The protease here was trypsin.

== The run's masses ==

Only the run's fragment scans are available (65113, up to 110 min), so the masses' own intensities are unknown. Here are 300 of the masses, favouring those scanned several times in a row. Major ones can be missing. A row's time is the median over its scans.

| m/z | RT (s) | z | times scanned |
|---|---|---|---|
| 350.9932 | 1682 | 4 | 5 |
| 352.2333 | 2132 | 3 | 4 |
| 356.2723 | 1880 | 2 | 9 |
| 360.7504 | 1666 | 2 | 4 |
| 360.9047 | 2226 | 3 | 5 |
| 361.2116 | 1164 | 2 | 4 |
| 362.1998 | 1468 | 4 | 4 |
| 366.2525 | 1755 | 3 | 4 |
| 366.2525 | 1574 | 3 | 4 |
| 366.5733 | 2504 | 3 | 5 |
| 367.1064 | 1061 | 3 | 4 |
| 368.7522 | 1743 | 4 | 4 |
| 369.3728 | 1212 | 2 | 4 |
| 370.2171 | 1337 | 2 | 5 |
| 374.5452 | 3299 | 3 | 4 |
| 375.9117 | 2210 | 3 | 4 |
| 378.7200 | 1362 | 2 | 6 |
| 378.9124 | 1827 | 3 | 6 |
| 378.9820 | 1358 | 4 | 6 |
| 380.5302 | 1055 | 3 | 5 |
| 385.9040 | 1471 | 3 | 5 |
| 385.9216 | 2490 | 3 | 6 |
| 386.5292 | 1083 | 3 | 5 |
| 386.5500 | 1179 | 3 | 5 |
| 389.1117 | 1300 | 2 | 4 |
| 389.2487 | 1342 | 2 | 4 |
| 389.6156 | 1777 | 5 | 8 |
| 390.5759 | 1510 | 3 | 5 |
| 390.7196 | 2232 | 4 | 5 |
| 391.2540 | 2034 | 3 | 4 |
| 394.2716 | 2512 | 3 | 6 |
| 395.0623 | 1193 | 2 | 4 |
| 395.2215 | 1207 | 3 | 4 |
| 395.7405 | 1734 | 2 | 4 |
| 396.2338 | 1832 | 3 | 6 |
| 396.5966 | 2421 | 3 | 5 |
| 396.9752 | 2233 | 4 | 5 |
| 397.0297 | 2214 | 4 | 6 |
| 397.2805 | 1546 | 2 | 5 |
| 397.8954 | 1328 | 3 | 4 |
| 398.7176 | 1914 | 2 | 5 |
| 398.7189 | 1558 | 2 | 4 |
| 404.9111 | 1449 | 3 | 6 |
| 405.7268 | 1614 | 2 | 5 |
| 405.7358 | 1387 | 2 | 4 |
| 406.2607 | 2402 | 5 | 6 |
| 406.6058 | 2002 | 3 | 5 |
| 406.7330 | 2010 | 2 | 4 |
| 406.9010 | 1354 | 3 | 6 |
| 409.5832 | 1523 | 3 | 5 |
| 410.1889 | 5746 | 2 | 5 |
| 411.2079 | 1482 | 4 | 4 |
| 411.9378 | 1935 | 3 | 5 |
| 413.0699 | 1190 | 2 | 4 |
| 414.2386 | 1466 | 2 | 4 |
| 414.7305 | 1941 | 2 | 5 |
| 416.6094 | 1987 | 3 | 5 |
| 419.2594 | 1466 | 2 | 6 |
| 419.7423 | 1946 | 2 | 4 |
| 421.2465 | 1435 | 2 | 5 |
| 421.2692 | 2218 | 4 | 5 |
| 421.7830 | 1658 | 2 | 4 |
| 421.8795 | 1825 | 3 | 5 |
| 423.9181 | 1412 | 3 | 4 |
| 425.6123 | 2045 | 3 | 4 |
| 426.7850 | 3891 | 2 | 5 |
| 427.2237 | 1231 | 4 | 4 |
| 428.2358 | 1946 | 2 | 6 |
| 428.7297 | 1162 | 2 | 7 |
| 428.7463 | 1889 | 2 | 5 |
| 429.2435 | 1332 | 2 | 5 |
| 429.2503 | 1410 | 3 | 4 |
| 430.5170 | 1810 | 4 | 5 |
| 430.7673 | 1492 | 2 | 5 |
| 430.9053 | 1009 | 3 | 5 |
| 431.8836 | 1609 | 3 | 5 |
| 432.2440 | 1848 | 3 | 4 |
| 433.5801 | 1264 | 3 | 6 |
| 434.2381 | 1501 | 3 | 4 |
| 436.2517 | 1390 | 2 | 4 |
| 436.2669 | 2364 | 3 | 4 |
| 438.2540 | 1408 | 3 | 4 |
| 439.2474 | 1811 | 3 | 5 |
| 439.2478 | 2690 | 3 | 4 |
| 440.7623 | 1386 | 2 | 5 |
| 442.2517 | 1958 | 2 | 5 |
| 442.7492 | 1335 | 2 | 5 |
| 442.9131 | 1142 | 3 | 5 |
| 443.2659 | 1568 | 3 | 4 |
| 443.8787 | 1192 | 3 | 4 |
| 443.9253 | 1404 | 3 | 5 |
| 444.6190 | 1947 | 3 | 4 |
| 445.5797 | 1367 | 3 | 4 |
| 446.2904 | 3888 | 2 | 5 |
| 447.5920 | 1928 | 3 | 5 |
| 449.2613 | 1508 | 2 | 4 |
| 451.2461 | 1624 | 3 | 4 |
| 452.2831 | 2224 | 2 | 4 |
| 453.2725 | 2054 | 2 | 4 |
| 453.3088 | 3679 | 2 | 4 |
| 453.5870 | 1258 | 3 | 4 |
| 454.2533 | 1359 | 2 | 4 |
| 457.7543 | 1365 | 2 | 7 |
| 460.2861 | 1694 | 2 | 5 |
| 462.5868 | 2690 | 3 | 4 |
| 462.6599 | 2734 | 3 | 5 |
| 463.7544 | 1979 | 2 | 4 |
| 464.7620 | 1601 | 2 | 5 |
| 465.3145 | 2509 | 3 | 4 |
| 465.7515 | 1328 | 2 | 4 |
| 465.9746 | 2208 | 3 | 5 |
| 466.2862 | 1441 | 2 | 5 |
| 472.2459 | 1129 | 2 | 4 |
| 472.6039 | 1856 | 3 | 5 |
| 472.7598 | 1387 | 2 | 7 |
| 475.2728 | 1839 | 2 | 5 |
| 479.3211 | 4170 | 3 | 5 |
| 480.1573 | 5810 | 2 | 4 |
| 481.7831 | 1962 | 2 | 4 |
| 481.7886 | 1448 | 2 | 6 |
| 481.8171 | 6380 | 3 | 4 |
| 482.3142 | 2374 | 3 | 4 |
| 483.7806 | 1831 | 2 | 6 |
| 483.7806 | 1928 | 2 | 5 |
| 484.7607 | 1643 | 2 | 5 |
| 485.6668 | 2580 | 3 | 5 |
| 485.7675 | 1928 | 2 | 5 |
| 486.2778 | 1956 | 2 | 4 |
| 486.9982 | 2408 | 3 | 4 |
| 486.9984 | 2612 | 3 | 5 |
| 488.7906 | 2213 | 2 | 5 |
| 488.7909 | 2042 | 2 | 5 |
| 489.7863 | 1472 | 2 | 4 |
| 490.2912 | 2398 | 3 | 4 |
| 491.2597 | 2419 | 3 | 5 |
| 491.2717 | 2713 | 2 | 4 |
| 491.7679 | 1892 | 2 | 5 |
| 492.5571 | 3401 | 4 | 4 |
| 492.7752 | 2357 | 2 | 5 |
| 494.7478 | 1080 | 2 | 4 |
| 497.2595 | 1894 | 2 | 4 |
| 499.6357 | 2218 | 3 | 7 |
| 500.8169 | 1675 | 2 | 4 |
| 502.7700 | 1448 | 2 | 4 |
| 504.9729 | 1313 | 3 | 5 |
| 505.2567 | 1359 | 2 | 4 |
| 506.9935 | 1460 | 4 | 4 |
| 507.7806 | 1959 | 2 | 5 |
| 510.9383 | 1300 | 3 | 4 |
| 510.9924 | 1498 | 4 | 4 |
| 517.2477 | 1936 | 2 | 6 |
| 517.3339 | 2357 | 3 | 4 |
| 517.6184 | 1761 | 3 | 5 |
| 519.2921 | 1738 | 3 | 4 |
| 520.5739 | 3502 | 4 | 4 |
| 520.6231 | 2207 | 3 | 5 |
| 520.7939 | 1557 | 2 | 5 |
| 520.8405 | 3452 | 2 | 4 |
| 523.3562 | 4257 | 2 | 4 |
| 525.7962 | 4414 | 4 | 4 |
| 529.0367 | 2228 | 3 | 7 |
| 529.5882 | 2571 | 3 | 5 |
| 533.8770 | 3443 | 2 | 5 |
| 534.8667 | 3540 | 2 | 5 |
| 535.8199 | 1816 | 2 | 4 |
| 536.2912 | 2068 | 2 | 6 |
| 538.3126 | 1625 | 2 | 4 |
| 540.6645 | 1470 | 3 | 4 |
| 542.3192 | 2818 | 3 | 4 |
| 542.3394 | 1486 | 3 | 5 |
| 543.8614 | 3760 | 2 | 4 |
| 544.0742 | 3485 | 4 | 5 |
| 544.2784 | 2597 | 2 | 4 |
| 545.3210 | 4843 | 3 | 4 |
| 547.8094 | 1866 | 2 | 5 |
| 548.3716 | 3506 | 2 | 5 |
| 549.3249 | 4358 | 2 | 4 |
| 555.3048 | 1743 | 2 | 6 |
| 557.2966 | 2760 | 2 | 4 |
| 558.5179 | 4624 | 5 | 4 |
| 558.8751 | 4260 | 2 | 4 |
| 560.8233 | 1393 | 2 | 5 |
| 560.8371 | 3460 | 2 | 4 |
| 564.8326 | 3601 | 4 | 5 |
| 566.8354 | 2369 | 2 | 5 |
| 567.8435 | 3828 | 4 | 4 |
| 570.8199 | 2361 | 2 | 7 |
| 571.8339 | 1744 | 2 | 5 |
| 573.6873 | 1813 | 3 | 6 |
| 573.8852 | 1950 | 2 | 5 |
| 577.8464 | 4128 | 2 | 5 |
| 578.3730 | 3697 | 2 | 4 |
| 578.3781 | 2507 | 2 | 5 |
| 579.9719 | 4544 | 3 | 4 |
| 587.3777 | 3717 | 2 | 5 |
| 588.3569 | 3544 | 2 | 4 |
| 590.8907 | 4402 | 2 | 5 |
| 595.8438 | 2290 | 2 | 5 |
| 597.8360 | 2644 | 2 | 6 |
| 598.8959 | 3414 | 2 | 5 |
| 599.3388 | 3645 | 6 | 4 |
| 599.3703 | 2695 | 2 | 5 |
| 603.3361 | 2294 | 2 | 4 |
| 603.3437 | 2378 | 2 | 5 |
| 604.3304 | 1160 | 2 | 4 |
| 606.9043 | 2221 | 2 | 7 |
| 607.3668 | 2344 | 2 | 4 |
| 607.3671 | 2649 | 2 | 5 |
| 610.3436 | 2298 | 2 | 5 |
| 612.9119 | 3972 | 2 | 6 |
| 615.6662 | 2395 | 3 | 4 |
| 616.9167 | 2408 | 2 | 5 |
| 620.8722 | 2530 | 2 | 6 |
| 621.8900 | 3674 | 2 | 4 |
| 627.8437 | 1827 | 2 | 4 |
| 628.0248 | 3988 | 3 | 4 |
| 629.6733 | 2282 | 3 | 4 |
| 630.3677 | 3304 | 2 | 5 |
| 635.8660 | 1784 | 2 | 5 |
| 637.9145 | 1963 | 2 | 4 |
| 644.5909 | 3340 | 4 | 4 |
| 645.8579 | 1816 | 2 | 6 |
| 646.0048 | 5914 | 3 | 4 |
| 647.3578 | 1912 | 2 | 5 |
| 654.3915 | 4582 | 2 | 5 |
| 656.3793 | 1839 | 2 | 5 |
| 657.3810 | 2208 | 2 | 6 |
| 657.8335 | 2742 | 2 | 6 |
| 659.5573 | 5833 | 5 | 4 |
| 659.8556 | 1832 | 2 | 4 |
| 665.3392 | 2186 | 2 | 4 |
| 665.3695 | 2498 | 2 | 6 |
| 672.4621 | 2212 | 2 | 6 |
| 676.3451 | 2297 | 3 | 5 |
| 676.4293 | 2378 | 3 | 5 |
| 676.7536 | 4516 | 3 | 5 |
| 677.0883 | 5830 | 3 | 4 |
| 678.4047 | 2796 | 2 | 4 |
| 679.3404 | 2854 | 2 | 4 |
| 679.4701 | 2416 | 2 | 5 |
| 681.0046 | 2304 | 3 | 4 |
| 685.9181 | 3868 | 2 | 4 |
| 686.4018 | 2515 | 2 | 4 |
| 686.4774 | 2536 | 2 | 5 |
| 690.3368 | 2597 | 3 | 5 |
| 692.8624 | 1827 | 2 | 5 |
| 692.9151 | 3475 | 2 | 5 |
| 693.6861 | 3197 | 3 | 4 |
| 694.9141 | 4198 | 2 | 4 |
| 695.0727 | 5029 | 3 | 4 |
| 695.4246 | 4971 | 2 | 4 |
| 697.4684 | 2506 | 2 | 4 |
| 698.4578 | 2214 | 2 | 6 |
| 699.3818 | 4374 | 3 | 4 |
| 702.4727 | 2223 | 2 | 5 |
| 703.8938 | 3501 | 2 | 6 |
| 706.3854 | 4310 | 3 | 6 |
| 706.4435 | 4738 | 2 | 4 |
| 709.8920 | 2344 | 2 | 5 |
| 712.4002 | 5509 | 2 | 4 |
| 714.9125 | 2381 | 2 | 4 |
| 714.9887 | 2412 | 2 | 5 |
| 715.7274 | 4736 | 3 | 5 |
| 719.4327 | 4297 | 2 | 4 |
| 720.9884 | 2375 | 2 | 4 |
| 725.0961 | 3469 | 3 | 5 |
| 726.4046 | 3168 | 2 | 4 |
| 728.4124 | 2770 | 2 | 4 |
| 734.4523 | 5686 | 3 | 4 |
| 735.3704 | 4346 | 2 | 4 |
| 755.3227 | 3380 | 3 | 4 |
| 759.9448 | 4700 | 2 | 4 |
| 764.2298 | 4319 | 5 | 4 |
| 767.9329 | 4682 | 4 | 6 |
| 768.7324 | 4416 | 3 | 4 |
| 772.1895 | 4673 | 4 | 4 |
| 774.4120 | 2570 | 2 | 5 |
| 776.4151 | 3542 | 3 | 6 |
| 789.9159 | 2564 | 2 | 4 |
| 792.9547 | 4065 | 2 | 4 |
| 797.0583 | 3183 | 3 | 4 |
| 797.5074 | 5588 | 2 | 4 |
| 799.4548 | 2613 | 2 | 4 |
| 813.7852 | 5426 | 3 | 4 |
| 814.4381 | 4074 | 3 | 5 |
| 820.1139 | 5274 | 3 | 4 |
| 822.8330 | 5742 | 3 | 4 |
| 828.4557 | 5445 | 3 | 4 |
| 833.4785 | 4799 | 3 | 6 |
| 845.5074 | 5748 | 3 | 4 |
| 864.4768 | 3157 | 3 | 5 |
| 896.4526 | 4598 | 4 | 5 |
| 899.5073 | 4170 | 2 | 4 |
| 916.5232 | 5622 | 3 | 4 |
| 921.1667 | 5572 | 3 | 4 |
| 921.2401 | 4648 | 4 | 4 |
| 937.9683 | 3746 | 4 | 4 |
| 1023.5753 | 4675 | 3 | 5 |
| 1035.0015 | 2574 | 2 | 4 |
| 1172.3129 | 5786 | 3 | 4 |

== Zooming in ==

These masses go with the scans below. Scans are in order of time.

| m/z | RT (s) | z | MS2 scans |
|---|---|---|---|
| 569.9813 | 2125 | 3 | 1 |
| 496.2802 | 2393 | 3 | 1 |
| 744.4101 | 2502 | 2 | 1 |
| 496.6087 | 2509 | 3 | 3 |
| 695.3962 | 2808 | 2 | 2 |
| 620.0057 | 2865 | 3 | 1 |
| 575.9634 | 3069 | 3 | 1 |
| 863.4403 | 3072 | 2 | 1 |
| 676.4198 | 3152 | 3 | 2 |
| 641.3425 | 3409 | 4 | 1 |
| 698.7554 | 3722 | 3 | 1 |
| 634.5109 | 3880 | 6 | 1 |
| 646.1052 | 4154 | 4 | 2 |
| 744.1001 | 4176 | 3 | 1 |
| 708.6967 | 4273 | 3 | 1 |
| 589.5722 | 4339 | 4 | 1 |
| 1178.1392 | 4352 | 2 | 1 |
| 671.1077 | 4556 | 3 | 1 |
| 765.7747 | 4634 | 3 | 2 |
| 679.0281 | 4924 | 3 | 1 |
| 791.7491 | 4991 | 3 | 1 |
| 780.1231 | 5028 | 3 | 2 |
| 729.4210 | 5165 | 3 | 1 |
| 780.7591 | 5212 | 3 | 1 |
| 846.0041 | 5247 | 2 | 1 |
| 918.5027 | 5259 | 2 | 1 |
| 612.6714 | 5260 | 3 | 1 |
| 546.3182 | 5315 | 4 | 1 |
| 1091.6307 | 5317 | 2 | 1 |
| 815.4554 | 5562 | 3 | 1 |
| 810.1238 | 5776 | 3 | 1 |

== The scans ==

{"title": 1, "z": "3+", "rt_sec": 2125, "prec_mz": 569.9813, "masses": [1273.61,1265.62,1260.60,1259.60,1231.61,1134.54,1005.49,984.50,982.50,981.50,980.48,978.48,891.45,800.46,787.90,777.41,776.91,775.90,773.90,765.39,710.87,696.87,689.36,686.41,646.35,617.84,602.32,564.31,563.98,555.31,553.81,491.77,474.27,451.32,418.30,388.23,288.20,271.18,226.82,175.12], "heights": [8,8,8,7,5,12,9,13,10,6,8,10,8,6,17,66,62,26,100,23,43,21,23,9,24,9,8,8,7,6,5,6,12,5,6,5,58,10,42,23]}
Assigned peaks:
y1	175.12
y2-NH3	271.18
y2	288.20
b1	418.30
y4	474.27
b7++	553.81
precursor-H2O+++	563.98
precursor-NH3+++	564.31
y5	602.32
b8++	617.84
b9++	646.35
b3-NH3	686.41
y6	689.36
b10++	710.87
b4-NH3	800.46
y8	891.45
y9	1005.49
y10	1134.54
y11-NH3	1273.61
Ranked matches:
  (+304.21)-LRENTTSQGEIR (99%)

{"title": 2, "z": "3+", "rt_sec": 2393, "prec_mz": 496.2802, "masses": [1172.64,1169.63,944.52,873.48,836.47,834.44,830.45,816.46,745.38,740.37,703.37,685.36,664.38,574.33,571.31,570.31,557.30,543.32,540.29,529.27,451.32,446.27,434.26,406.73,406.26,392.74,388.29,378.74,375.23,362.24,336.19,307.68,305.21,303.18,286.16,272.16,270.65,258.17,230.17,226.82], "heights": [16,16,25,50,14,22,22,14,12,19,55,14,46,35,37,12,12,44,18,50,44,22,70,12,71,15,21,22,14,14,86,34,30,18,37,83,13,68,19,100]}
Assigned peaks:
b2++	272.16
whole tag	305.21
b3++	307.68
b4++	336.19
y3	375.23
b5++	392.74
b1	406.26
y4	446.27
b2	543.32
y5-NH3	557.30
y5	574.33
y6-H2O	685.36
y6	703.37
y7	816.46
y8	873.48
y9	944.52
Ranked matches:
  (+304.21)-THAGIEQAISR (99%)

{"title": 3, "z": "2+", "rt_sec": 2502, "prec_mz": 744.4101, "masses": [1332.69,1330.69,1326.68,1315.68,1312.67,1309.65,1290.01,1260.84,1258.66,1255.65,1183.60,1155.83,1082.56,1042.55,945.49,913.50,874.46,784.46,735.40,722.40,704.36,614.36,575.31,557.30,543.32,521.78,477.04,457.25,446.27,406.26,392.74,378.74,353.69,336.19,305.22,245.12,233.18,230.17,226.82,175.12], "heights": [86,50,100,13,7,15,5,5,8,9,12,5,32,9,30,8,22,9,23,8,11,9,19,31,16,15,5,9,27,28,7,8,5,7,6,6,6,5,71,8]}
Against scan 2, this peptide measures about 0.99 Da heavier. Recurring here: that scan's b1, b2, b5++ and y4. Shifted by that mass: scan 2's y5 to 575.31, y6 to 704.36, y8 to 874.46, y9 to 945.49.
Assigned peaks:
y1	175.12
y2-NH3	245.12
whole tag	305.22
b5++	392.74
b1	406.26
y4	446.27
b6++	457.25
b7++	521.78
b2	543.32
b8++	557.30
y5	575.31
b3	614.36
y6	704.36
precursor-H2O++	735.40
b5	784.46
y8	874.46
b6	913.50
y9	945.49
b7	1042.55
y10	1082.56
Ranked matches:
  (+304.21)-THAGIEQ(+0.98)AISR (99%)

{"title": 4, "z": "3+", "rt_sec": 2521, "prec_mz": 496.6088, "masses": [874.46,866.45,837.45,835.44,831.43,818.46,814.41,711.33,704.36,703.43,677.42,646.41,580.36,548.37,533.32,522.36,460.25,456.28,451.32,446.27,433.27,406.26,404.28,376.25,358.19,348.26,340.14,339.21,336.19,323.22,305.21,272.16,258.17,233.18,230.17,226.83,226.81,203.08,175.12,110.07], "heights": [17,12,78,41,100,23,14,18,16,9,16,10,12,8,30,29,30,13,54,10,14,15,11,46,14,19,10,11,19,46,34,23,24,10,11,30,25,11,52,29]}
Same neutral mass as scan 3, in a different charge state and at about the same time. Shared peaks include scan 3's b1, y1, y4, y6 and y8.
Assigned peaks:
immonium H	110.07
y1	175.12
b2++	272.16
whole tag	305.21
b4++	336.19
b1	406.26
y4	446.27
y6	704.36
y8	874.46
Ranked matches:
  (+304.21)-THAGIEQ(+0.98)AISR (98%)

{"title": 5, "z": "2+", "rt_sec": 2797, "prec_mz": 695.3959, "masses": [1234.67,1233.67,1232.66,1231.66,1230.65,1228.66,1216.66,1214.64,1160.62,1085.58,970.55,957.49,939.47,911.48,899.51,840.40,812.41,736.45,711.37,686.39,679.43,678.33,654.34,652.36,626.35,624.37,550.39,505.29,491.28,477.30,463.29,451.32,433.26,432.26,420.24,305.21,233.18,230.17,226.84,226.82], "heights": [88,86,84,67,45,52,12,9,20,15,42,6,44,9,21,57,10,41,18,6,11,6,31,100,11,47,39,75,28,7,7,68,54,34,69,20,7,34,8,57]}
Assigned peaks:
whole tag	305.21
b1	420.24
y1	451.32
a2	463.29
b2	491.28
y2	550.39
a3	626.35
b3	654.34
y3	679.43
precursor-H2O++	686.39
b4	711.37
y4	736.45
a5	812.41
b5	840.40
y5	899.51
a6	911.48
b6	939.47
y6	970.55
Ranked matches:
  (+304.21)-DAYGEVK(+304.21) (99%)

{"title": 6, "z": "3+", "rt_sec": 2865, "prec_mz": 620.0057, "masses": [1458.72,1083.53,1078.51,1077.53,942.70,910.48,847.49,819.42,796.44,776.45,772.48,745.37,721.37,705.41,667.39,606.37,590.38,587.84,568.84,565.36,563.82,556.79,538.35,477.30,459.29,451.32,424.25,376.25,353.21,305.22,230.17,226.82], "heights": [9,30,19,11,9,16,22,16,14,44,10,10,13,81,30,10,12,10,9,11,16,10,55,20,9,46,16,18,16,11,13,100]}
Assigned peaks:
whole tag	305.22
b1	376.25
y1	451.32
b2-H2O	459.29
b2	477.30
y2	538.35
b3	590.38
y3	667.39
b4	705.41
b5	776.45
y4	796.44
b6	847.49
y5	910.48
Ranked matches:
  (+304.21)-ATIDAATNEESK(+304.21) (99%)

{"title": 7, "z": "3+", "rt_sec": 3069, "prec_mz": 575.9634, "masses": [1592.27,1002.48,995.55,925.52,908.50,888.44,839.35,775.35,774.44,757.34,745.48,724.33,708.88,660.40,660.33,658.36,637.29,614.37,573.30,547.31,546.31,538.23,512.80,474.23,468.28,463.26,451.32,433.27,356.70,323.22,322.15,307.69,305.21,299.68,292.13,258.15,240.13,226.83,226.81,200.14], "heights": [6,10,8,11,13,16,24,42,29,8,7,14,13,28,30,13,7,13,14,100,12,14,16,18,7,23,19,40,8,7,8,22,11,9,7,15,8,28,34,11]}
Assigned peaks:
y2-CH4SO	258.15
whole tag	305.21
y2	322.15
b1	433.27
y4-CH4SO	474.23
y4	538.23
b2	547.31
y5-CH4SO	573.30
y5	637.29
y6-CH4SO	660.33
b3	660.40
y6	724.33
b4	774.44
y7-CH4SO	775.35
y7	839.35
y8-CH4SO	888.44
y9-CH4SO	1002.48
Ranked matches:
  (+304.21)-QNLNIDSVSEM(+15.99)R (99%)

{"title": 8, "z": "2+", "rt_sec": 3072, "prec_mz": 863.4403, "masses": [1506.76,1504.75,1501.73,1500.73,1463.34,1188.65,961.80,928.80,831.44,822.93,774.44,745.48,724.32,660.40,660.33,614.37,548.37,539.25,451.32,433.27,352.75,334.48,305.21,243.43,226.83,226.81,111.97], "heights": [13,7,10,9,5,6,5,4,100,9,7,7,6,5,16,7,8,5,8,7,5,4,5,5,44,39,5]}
Same neutral mass as scan 7, at another charge and at about the same time. Recurring here: scan 7's b1, b3, b4 and y6.
Assigned peaks:
whole tag	305.21
b1	433.27
y6-CH4SO	660.33
b3	660.40
y6	724.32
b4	774.44
precursor-CH4SO++	831.44
b8	1188.65
Ranked matches:
  (+304.21)-QNLNIDSVSEM(+15.99)R (90%)

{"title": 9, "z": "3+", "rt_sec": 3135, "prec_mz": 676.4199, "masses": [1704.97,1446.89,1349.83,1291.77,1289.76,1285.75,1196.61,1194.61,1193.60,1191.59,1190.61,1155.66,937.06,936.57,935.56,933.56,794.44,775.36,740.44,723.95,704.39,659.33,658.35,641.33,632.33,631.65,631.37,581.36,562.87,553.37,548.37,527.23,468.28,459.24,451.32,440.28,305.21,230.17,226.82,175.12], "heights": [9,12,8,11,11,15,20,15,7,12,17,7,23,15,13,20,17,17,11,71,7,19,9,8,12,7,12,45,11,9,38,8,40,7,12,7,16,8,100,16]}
Assigned peaks:
whole tag	305.21
a1	440.28
y1	451.32
b1	468.28
y2	548.37
a2	553.37
y5++	562.87
b2	581.36
y8++	723.95
b8++	740.44
y7	1349.83
y8	1446.89
Ranked matches:
  (+304.21)-YLPPQGSK(+304.21)PK(+304.21) (90%)

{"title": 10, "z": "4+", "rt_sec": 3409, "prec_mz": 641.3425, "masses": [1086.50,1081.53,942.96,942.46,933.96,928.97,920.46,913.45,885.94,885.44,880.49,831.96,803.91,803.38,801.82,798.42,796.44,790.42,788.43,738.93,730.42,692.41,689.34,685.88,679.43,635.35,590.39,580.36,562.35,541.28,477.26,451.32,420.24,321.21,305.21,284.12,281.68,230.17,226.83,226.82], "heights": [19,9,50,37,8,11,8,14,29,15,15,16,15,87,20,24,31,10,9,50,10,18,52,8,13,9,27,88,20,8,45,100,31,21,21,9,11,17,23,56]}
Assigned peaks:
y2-H2O++	281.68
internal-PAN(+0.98)	284.12
whole tag	305.21
b1	420.24
y1	451.32
b2	477.26
y2-H2O	562.35
y2	580.36
y3	679.43
b4	689.34
y10-NH3++	730.42
y10++	738.93
y11++	796.44
b5	803.38
b13++	803.91
y12++	831.96
y13++	880.49
b14++	885.44
b14++ 13C	885.94
b15-NH3++	933.96
b15++	942.46
b15++ 13C	942.96
b8	1086.50
Ranked matches:
  (+304.21)-DGPDNPAN(+0.98)GPRPLYNVEK(+304.21) (99%)

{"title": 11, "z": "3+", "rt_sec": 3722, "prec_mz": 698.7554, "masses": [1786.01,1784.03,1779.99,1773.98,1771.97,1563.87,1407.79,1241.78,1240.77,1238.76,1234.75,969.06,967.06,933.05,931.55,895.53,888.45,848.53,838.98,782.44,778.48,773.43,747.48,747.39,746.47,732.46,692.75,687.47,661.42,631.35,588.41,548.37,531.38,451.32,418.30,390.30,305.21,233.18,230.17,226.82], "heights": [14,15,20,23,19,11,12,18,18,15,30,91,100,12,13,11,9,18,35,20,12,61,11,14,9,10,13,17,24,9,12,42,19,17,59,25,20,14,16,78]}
Assigned peaks:
whole tag	305.21
a1	390.30
b1	418.30
b2	531.38
b3	588.41
y6	631.35
b7++	661.42
b4	687.47
precursor-H2O+++	692.75
b9++	732.46
y8	773.43
y13++	782.44
y14++	838.98
y9	888.45
y11	1407.79
y13	1563.87
Ranked matches:
  (+304.21)-IIGVSK(+304.21)DAAGNTALR (99%)

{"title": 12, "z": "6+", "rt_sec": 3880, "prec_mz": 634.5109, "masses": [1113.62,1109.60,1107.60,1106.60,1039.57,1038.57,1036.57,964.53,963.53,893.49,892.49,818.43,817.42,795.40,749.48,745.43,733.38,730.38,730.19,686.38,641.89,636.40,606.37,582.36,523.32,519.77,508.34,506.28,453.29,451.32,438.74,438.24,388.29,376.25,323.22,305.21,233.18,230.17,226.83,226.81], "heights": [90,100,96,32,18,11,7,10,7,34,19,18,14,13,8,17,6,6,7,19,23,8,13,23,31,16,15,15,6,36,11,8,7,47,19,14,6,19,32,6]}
Assigned peaks: nothing assigned
Ranked matches: no peptide assigned

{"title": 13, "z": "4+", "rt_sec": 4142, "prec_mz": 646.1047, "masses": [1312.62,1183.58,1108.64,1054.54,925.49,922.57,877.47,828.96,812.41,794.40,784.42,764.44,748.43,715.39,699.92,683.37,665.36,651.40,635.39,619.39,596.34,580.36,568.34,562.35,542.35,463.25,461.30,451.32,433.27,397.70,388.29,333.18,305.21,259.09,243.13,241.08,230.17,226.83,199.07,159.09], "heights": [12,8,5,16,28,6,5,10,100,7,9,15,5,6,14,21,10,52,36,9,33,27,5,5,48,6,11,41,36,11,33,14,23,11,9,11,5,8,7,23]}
Assigned peaks:
immonium W	159.09
internal-EE-H2O	241.08
internal-EL	243.13
internal-EE	259.09
whole tag	305.21
b1	433.27
y1	451.32
y4++	542.35
y2-H2O	562.35
a2	568.34
y2	580.36
b2	596.34
internal-WK(+304.21)	619.39
y5++	635.39
y3	651.40
b3-H2O	665.36
b3	683.37
y6++	699.92
internal-EWK(+304.21)	748.43
y7++	764.44
a4	784.42
b4-H2O	794.40
b4	812.41
y8++	828.96
internal-EEWK(+304.21)	877.47
b5	925.49
b6	1054.54
b7	1183.58
b8	1312.62
Ranked matches:
  (+304.21)-QYSELEEEWK(+304.21)AEK(+304.21) (99%)

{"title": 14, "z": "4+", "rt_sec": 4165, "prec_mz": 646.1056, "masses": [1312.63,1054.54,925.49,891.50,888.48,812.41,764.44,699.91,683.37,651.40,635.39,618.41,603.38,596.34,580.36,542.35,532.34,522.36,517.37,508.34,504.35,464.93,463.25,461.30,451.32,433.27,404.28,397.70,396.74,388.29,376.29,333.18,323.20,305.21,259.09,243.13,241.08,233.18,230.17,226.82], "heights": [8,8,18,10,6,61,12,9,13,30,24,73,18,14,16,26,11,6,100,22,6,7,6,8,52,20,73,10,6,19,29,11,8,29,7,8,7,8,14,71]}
The same precursor as scan 13 and at about the same time. Recurring here: that scan's b8, y1, y2, y3, y4++, y5++, y6++ and y7++.
Assigned peaks:
whole tag	305.21
b1	433.27
y1	451.32
y4++	542.35
y2	580.36
b2	596.34
y5++	635.39
y3	651.40
b3	683.37
y6++	699.91
y7++	764.44
b4	812.41
b5	925.49
b6	1054.54
b8	1312.63
Ranked matches:
  (+304.21)-QYSELEEEWK(+304.21)AEK(+304.21) (99%)

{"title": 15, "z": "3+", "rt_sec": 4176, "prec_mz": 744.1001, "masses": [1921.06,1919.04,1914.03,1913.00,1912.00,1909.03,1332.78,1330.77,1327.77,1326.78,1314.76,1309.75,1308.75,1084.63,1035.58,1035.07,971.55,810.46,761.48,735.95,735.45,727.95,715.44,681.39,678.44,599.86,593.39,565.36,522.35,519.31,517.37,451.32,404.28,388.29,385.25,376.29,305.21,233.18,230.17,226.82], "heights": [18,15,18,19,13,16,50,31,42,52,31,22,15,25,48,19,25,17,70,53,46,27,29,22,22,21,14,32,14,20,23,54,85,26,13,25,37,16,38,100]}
Assigned peaks:
whole tag	305.21
y3	385.25
b6++	599.86
b7++	681.39
Ranked matches:
  (+304.21)-MK(+304.21)GSSVYLGNSLPIR (60%)

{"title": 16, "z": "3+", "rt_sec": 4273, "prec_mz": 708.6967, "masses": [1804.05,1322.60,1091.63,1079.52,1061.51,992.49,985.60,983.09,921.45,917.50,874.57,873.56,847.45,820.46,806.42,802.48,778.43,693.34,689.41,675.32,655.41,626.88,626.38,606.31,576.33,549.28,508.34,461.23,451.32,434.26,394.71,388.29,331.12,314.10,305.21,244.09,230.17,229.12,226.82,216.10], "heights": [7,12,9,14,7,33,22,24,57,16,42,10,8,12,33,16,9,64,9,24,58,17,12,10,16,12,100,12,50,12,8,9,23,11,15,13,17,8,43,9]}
Assigned peaks:
internal-SQ	216.10
internal-ID	229.12
internal-QD	244.09
whole tag	305.21
internal-SQD	331.12
b1	434.26
y1	451.32
y2	508.34
b2	549.28
b3	606.31
y3	655.41
b4-H2O	675.32
b4	693.34
a5	778.43
y4	802.48
b5	806.42
y5	917.50
b6	921.45
b7	992.49
b8-H2O	1061.51
b8	1079.52
b10	1322.60
Ranked matches:
  (+304.21)-EDGSIDASQDFFGK(+304.21) (99%)

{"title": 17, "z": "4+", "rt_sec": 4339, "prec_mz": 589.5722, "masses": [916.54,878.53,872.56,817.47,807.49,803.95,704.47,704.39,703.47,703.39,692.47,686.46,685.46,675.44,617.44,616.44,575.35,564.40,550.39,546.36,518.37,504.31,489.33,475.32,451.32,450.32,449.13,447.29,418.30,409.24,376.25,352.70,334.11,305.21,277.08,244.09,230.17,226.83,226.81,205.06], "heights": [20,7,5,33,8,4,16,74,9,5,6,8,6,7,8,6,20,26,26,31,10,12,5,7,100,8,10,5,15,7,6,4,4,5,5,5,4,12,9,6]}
Assigned peaks:
internal-GM(+15.99)	205.06
internal-DQ	244.09
internal-M(+15.99)E	277.08
whole tag	305.21
internal-GM(+15.99)E	334.11
b1	376.25
b2	447.29
internal-GM(+15.99)ED	449.13
y1	451.32
b3	504.31
y2	564.40
b4	575.35
y3-NH3	675.44
y3	692.47
b5	704.39
y4	807.49
b6	817.47
y5	878.53
b7	916.54
Ranked matches:
  (+304.21)-AAGAELVGM(+15.99)EDLADQIK(+304.21) (99%)

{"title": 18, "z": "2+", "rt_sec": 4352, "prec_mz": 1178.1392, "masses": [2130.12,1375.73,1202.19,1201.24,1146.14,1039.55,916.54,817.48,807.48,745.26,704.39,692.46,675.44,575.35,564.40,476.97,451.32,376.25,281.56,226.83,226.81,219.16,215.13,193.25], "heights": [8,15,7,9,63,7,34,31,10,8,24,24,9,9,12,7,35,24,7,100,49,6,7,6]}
Same neutral mass as scan 17, at another charge and at about the same time. Shared peaks include that scan's b4, b5, b6, b7, y1, y2, y3 and y4.
Assigned peaks:
b1	376.25
y1	451.32
y2	564.40
b4	575.35
y3-NH3	675.44
y3	692.46
b5	704.39
y4	807.48
b6	817.48
b7	916.54
precursor-CH4SO++	1146.14
Ranked matches:
  (+304.21)-AAGAELVGM(+15.99)EDLADQIK(+304.21) (99%)

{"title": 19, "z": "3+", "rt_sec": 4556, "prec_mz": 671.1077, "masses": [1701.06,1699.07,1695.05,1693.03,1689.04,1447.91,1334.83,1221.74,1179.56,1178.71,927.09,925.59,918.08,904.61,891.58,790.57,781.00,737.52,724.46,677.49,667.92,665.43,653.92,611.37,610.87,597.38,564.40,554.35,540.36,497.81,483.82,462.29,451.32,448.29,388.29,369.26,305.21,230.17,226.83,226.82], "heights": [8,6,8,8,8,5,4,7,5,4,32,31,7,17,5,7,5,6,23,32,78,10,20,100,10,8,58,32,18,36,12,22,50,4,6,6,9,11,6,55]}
Assigned peaks:
whole tag	305.21
b1++	369.26
y1	451.32
b3++	462.29
b4++	497.81
b5++	554.35
y2	564.40
b6++	611.37
precursor-NH3+++	665.43
b7++	667.92
y3	677.49
b8++	724.46
b1	737.52
b9++	781.00
y4	790.57
y5	904.61
b6	1221.74
b7	1334.83
b8	1447.91
Ranked matches:
  (+304.21)-K(+304.21)GEAINLILK(+304.21) (99%)

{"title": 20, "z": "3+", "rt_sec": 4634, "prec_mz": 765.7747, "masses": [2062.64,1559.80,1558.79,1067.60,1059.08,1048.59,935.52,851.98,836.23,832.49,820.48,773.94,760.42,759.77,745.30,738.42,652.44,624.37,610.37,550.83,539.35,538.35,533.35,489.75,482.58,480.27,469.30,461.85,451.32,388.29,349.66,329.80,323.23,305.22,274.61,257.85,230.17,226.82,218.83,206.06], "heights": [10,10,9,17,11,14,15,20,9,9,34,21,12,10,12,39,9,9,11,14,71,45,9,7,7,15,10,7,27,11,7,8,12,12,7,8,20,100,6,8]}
Assigned peaks:
whole tag	305.22
b3++	469.30
y4	480.27
b4++	550.83
b5++	624.37
b7++	738.42
precursor-H2O+++	759.77
b8++	773.94
y8	820.48
b10++	851.98
y9	935.52
y10	1048.59
y14	1558.79
Ranked matches:
  (+304.21)-K(+304.21)AEYFLDAVGIPHAR (99%)

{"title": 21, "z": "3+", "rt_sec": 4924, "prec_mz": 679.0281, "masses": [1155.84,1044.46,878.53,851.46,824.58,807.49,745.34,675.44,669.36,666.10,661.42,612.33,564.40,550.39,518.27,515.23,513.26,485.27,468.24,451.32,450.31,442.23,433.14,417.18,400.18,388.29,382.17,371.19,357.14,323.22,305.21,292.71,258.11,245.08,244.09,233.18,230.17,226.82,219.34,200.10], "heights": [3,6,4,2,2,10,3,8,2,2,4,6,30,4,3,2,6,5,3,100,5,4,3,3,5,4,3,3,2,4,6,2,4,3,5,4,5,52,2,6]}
Relative to scan 17, the neutral mass is about 320.20 Da lighter. The peaks in common include scan 17's y1, y2, y4 and y5.
Assigned peaks:
b3	200.10
internal-DQ	244.09
internal-ED	245.08
internal-GAE	258.11
whole tag	305.21
internal-GAEL	371.19
b5-H2O	382.17
b5	400.18
internal-VGME	417.18
internal-GMED	433.14
y1	451.32
a6	485.27
b6	513.26
y2	564.40
b7	612.33
b8	669.36
y3-NH3	675.44
y4	807.49
y5	878.53
b11	1044.46
Ranked matches:
  AAGAELVGMEDLADQIK(+304.21) (99%)

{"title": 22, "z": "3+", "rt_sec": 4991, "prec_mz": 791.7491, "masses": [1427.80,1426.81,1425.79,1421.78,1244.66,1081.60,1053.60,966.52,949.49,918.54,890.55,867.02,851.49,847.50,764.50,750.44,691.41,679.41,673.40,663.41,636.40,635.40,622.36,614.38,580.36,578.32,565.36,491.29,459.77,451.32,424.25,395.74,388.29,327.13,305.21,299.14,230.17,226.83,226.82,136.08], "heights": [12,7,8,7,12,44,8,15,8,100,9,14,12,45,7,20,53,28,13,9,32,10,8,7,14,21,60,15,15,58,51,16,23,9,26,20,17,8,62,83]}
Assigned peaks:
immonium Y	136.08
internal-YY-CO	299.14
whole tag	305.21
internal-YY	327.13
y1	451.32
b1	491.29
y2	565.36
b2	578.32
y3	636.40
a3	663.41
b3-H2O	673.40
b3	691.41
y4	750.44
b5	847.50
y5	851.49
b6	918.54
y6-NH3	949.49
y6	966.52
a7	1053.60
b7	1081.60
b8	1244.66
Ranked matches:
  (+304.21)-WSIVGAYYYDTNANK(+304.21) (99%)

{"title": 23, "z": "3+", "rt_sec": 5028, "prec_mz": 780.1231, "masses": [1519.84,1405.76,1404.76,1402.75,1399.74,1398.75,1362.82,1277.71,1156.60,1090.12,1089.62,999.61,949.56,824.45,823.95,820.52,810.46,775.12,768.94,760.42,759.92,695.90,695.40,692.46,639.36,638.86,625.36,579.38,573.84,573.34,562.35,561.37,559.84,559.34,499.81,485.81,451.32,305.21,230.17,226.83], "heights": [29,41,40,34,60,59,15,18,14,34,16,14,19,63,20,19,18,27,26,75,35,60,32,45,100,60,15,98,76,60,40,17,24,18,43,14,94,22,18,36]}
Assigned peaks:
whole tag	305.21
y1	451.32
b6++	499.81
y2-H2O	561.37
y2-NH3	562.35
b7++	573.34
b7++ 13C	573.84
y2	579.38
b8++	638.86
y3	692.46
b9++	695.40
b10++	759.92
y4	820.52
b11++	823.95
y5	949.56
Ranked matches:
  (+304.21)-RPQALQFMLEQIQK(+304.21) (99%)

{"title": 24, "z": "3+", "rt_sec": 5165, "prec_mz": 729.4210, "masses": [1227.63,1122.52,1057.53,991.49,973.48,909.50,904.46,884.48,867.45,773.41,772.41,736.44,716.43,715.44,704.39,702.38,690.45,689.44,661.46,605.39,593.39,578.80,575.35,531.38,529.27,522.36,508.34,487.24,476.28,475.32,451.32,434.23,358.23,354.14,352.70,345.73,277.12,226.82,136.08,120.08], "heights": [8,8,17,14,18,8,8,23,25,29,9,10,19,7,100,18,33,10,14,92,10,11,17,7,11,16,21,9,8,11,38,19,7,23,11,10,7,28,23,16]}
Assigned peaks:
immonium Y	136.08
internal-YW(+3.99)	354.14
y1	451.32
b2	476.28
y2	508.34
b3	575.35
y3	605.39
b4	704.39
y4-H2O	715.44
y4-NH3	716.43
b5	867.45
b6	1057.53
b8	1227.63
Ranked matches:
  (+304.21)-GNVEYW(+3.99)VALIQPGK(+304.21) (90%)

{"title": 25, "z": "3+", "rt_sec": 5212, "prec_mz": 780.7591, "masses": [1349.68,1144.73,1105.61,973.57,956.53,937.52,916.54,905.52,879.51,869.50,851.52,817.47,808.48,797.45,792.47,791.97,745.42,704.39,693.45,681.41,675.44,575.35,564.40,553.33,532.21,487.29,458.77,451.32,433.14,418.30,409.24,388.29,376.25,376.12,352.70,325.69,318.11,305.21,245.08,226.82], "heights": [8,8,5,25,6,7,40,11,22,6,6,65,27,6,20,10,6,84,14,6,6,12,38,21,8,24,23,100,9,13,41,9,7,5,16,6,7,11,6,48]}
Compared with scan 17, the neutral mass is about 15.00 Da lighter. The peaks in common include that scan's b1, b4, b5, b6, b7, y1 and y2.
Assigned peaks:
internal-ED	245.08
whole tag	305.21
internal-GME	318.11
internal-MED	376.12
b1	376.25
internal-GMED	433.14
y1	451.32
y2	564.40
b4	575.35
y3-H2O	675.44
y3	693.45
b5	704.39
y4	808.48
b6	817.47
y5	879.51
b7	916.54
b8	973.57
Ranked matches:
  (+304.21)-AAGAELVGMEDLADQ(+0.98)IK(+304.21) (99%)

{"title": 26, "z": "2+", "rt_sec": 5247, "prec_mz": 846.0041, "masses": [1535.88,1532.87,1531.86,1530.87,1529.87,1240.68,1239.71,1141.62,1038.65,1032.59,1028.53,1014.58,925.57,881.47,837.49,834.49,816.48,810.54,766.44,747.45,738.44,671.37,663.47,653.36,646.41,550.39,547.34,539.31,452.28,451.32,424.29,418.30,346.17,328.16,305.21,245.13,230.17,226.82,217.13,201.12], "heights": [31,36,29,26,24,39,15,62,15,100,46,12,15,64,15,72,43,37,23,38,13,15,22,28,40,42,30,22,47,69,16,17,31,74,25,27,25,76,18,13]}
Assigned peaks:
whole tag	305.21
a1	424.29
y1	451.32
b1	452.28
b2	539.31
y2	550.39
b3	653.36
y3	663.47
a4	738.44
b4	766.44
y4	810.54
precursor-NH3++	837.49
b5	881.47
y5	925.57
b6	1028.53
y6	1038.65
b7	1141.62
b8	1240.68
Ranked matches:
  (+304.21)-FSNLDFLVK(+304.21) (99%)

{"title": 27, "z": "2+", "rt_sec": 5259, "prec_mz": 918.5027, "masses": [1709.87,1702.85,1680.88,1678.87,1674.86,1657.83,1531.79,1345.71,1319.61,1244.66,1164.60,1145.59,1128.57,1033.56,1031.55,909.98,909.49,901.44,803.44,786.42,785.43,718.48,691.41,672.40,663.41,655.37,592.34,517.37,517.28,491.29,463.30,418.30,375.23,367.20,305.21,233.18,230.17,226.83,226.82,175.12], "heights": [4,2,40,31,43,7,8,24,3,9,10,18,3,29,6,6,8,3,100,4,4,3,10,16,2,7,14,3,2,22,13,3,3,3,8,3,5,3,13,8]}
Assigned peaks:
y1	175.12
whole tag	305.21
y3	375.23
a1	463.30
b1	491.29
b2	592.34
y6-NH3	655.37
a3	663.41
y6	672.40
b3	691.41
y7-H2O	785.43
y7-NH3	786.42
y7	803.44
y8-NH3	901.44
precursor-H2O++	909.49
precursor-NH3++	909.98
y9	1031.55
b6	1033.56
y10-NH3	1128.57
y10	1145.59
b7	1164.60
y11	1244.66
y12	1345.71
b11-NH3	1531.79
Ranked matches:
  (+304.21)-WTVNLDMPSLSLR (99%)

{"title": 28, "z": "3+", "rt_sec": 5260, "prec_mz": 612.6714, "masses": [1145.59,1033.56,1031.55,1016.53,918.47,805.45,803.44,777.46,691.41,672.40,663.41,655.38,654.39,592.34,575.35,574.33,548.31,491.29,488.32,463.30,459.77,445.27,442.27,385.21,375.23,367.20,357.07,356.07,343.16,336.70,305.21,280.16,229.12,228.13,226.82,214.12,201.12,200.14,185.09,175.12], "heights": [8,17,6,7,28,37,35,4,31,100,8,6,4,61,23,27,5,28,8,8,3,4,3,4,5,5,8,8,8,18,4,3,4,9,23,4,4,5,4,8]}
Same neutral mass as scan 27, in a different charge state and at about the same time. Shared peaks include that scan's b3, b6, y1, y3, y6, y7, y9 and y10.
Assigned peaks:
y1	175.12
internal-PS	185.09
internal-NL-CO	200.14
internal-TV	201.12
internal-VN	214.12
internal-NL	228.13
internal-LD	229.12
whole tag	305.21
y6++	336.70
internal-NLD	343.16
y3	375.23
internal-PSLS	385.21
a1	463.30
y4	488.32
b1	491.29
b2-H2O	574.33
y5	575.35
b2	592.34
y6-H2O	654.39
y6-NH3	655.38
a3	663.41
y6	672.40
b3	691.41
a4	777.46
y7	803.44
b4	805.45
y8	918.47
b6-NH3	1016.53
y9	1031.55
b6	1033.56
y10	1145.59
Ranked matches:
  (+304.21)-WTVNLDMPSLSLR (99%)

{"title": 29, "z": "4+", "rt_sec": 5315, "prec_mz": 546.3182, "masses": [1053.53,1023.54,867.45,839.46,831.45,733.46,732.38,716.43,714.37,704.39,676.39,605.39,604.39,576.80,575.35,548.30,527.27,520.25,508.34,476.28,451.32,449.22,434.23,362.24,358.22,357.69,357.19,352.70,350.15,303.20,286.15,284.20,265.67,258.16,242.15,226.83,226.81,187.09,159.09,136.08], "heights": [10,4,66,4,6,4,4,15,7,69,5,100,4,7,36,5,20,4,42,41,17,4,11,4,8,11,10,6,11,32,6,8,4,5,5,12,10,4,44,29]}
Against scan 24, the neutral mass is about 4.00 Da lighter. Shared peaks include scan 24's b2, b3, b4, b5, y1, y2 and y3. Moved by the same mass: scan 24's b6 to 1053.53.
Assigned peaks:
immonium Y	136.08
immonium W	159.09
internal-IQ	242.15
internal-WV-CO	258.16
internal-VAL	284.20
internal-WV	286.15
y3++	303.20
internal-YW	350.15
internal-WVA	357.19
b1	362.24
internal-YWV	449.22
y1	451.32
b2	476.28
y2	508.34
internal-YWVA	520.25
b3	575.35
y3	605.39
a4	676.39
b4	704.39
y4-NH3	716.43
y4	733.46
a5	839.46
b5	867.45
b6	1053.53
Ranked matches:
  (+304.21)-GNVEYWVALIQPGK(+304.21) (99%)

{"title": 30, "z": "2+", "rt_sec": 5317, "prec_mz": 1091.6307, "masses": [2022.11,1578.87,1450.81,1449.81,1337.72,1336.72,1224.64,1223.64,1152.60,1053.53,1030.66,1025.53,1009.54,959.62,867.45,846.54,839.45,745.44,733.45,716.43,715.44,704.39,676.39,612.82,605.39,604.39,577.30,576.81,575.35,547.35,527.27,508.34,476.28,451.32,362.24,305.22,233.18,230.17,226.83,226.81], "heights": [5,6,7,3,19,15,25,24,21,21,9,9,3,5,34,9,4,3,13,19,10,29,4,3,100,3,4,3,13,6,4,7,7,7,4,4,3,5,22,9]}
Same neutral mass as scan 29, in a different charge state and at about the same time. Recurring here: scan 29's b3, b4, b5, b6, y1, y2, y3 and y4.
Assigned peaks:
whole tag	305.22
b1	362.24
y1	451.32
b2	476.28
y2	508.34
a3	547.35
b3	575.35
y3	605.39
a4	676.39
b4	704.39
y4-H2O	715.44
y4-NH3	716.43
y4	733.45
y5	846.54
b5	867.45
y6	959.62
a6	1025.53
y7	1030.66
b6	1053.53
b7	1152.60
b8	1223.64
b8 13C	1224.64
b9	1336.72
b9 13C	1337.72
b10	1449.81
Ranked matches:
  (+304.21)-GNVEYWVALIQPGK(+304.21) (99%)

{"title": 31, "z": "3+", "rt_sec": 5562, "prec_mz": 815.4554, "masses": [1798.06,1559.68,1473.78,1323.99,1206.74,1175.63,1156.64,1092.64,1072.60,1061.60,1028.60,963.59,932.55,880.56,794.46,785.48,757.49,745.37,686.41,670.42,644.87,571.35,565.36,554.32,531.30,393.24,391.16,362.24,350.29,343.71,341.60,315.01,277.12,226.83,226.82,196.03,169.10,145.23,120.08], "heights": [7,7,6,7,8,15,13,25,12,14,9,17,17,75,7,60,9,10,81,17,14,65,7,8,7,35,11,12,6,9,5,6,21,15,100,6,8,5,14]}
Assigned peaks:
immonium F	120.08
internal-FE	277.12
b1	362.24
internal-FEN	391.16
y5-NH3	554.32
y5	571.35
y6	670.42
b4	686.41
a5	757.49
b5	785.48
y8	880.56
b6	932.55
y9-CH4SO	963.59
b7	1061.60
y10-CH4SO	1092.64
y10	1156.64
b8	1175.63
Ranked matches:
  (+304.21)-GPLNVFENIEM(+15.99)PLVPVLSR (99%)

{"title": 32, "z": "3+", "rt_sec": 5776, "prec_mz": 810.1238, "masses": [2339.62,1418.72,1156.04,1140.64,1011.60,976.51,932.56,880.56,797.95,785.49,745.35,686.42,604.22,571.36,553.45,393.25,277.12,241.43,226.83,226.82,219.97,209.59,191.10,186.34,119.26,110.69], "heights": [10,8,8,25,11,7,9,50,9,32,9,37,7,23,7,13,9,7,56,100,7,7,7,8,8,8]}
Relative to scan 31, this peptide measures about 15.99 Da lighter. Shared peaks include scan 31's b4, b5, b6, y5 and y8. Moved by the same mass: that scan's y10 to 1140.64.
Assigned peaks:
y5	571.36
b4	686.42
b5	785.49
y8	880.56
b6	932.56
y9	1011.60
y10	1140.64
Ranked matches:
  (+304.21)-GPLNVFENIEMPLVPVLSR (90%)

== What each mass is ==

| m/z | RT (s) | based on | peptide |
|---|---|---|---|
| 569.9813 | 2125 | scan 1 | (+304.21)-LRENTTSQGEIR |
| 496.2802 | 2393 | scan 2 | (+304.21)-THAGIEQAISR |
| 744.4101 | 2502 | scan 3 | (+304.21)-THAGIEQ(+0.98)AISR |
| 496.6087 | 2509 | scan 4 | (+304.21)-THAGIEQ(+0.98)AISR |
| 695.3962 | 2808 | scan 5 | (+304.21)-DAYGEVK(+304.21) |
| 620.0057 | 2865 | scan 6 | (+304.21)-ATIDAATNEESK(+304.21) |
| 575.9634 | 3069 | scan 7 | (+304.21)-QNLNIDSVSEM(+15.99)R |
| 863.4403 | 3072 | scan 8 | (+304.21)-QNLNIDSVSEM(+15.99)R |
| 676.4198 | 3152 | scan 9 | (+304.21)-YLPPQGSK(+304.21)PK(+304.21) |
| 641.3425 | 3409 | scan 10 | (+304.21)-DGPDNPAN(+0.98)GPRPLYNVEK(+304.21) |
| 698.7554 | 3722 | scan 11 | (+304.21)-IIGVSK(+304.21)DAAGNTALR |
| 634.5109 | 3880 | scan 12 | unlabelled |
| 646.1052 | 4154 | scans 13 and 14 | (+304.21)-QYSELEEEWK(+304.21)AEK(+304.21) |
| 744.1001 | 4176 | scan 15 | (+304.21)-MK(+304.21)GSSVYLGNSLPIR (uncertain) |
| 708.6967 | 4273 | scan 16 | (+304.21)-EDGSIDASQDFFGK(+304.21) |
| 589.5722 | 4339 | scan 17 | (+304.21)-AAGAELVGM(+15.99)EDLADQIK(+304.21) |
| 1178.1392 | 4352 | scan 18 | (+304.21)-AAGAELVGM(+15.99)EDLADQIK(+304.21) |
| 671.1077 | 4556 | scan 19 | (+304.21)-K(+304.21)GEAINLILK(+304.21) |
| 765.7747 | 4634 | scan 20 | (+304.21)-K(+304.21)AEYFLDAVGIPHAR |
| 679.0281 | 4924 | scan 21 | AAGAELVGMEDLADQIK(+304.21) |
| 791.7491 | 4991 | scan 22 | (+304.21)-WSIVGAYYYDTNANK(+304.21) |
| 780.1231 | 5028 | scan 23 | (+304.21)-RPQALQFMLEQIQK(+304.21) |
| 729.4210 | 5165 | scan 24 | (+304.21)-GNVEYW(+3.99)VALIQPGK(+304.21) |
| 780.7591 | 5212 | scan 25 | (+304.21)-AAGAELVGMEDLADQ(+0.98)IK(+304.21) |
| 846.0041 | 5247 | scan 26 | (+304.21)-FSNLDFLVK(+304.21) |
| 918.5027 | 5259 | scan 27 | (+304.21)-WTVNLDMPSLSLR |
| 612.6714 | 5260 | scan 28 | (+304.21)-WTVNLDMPSLSLR |
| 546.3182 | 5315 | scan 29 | (+304.21)-GNVEYWVALIQPGK(+304.21) |
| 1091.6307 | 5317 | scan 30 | (+304.21)-GNVEYWVALIQPGK(+304.21) |
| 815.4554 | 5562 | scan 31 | (+304.21)-GPLNVFENIEM(+15.99)PLVPVLSR |
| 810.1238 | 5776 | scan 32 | (+304.21)-GPLNVFENIEMPLVPVLSR |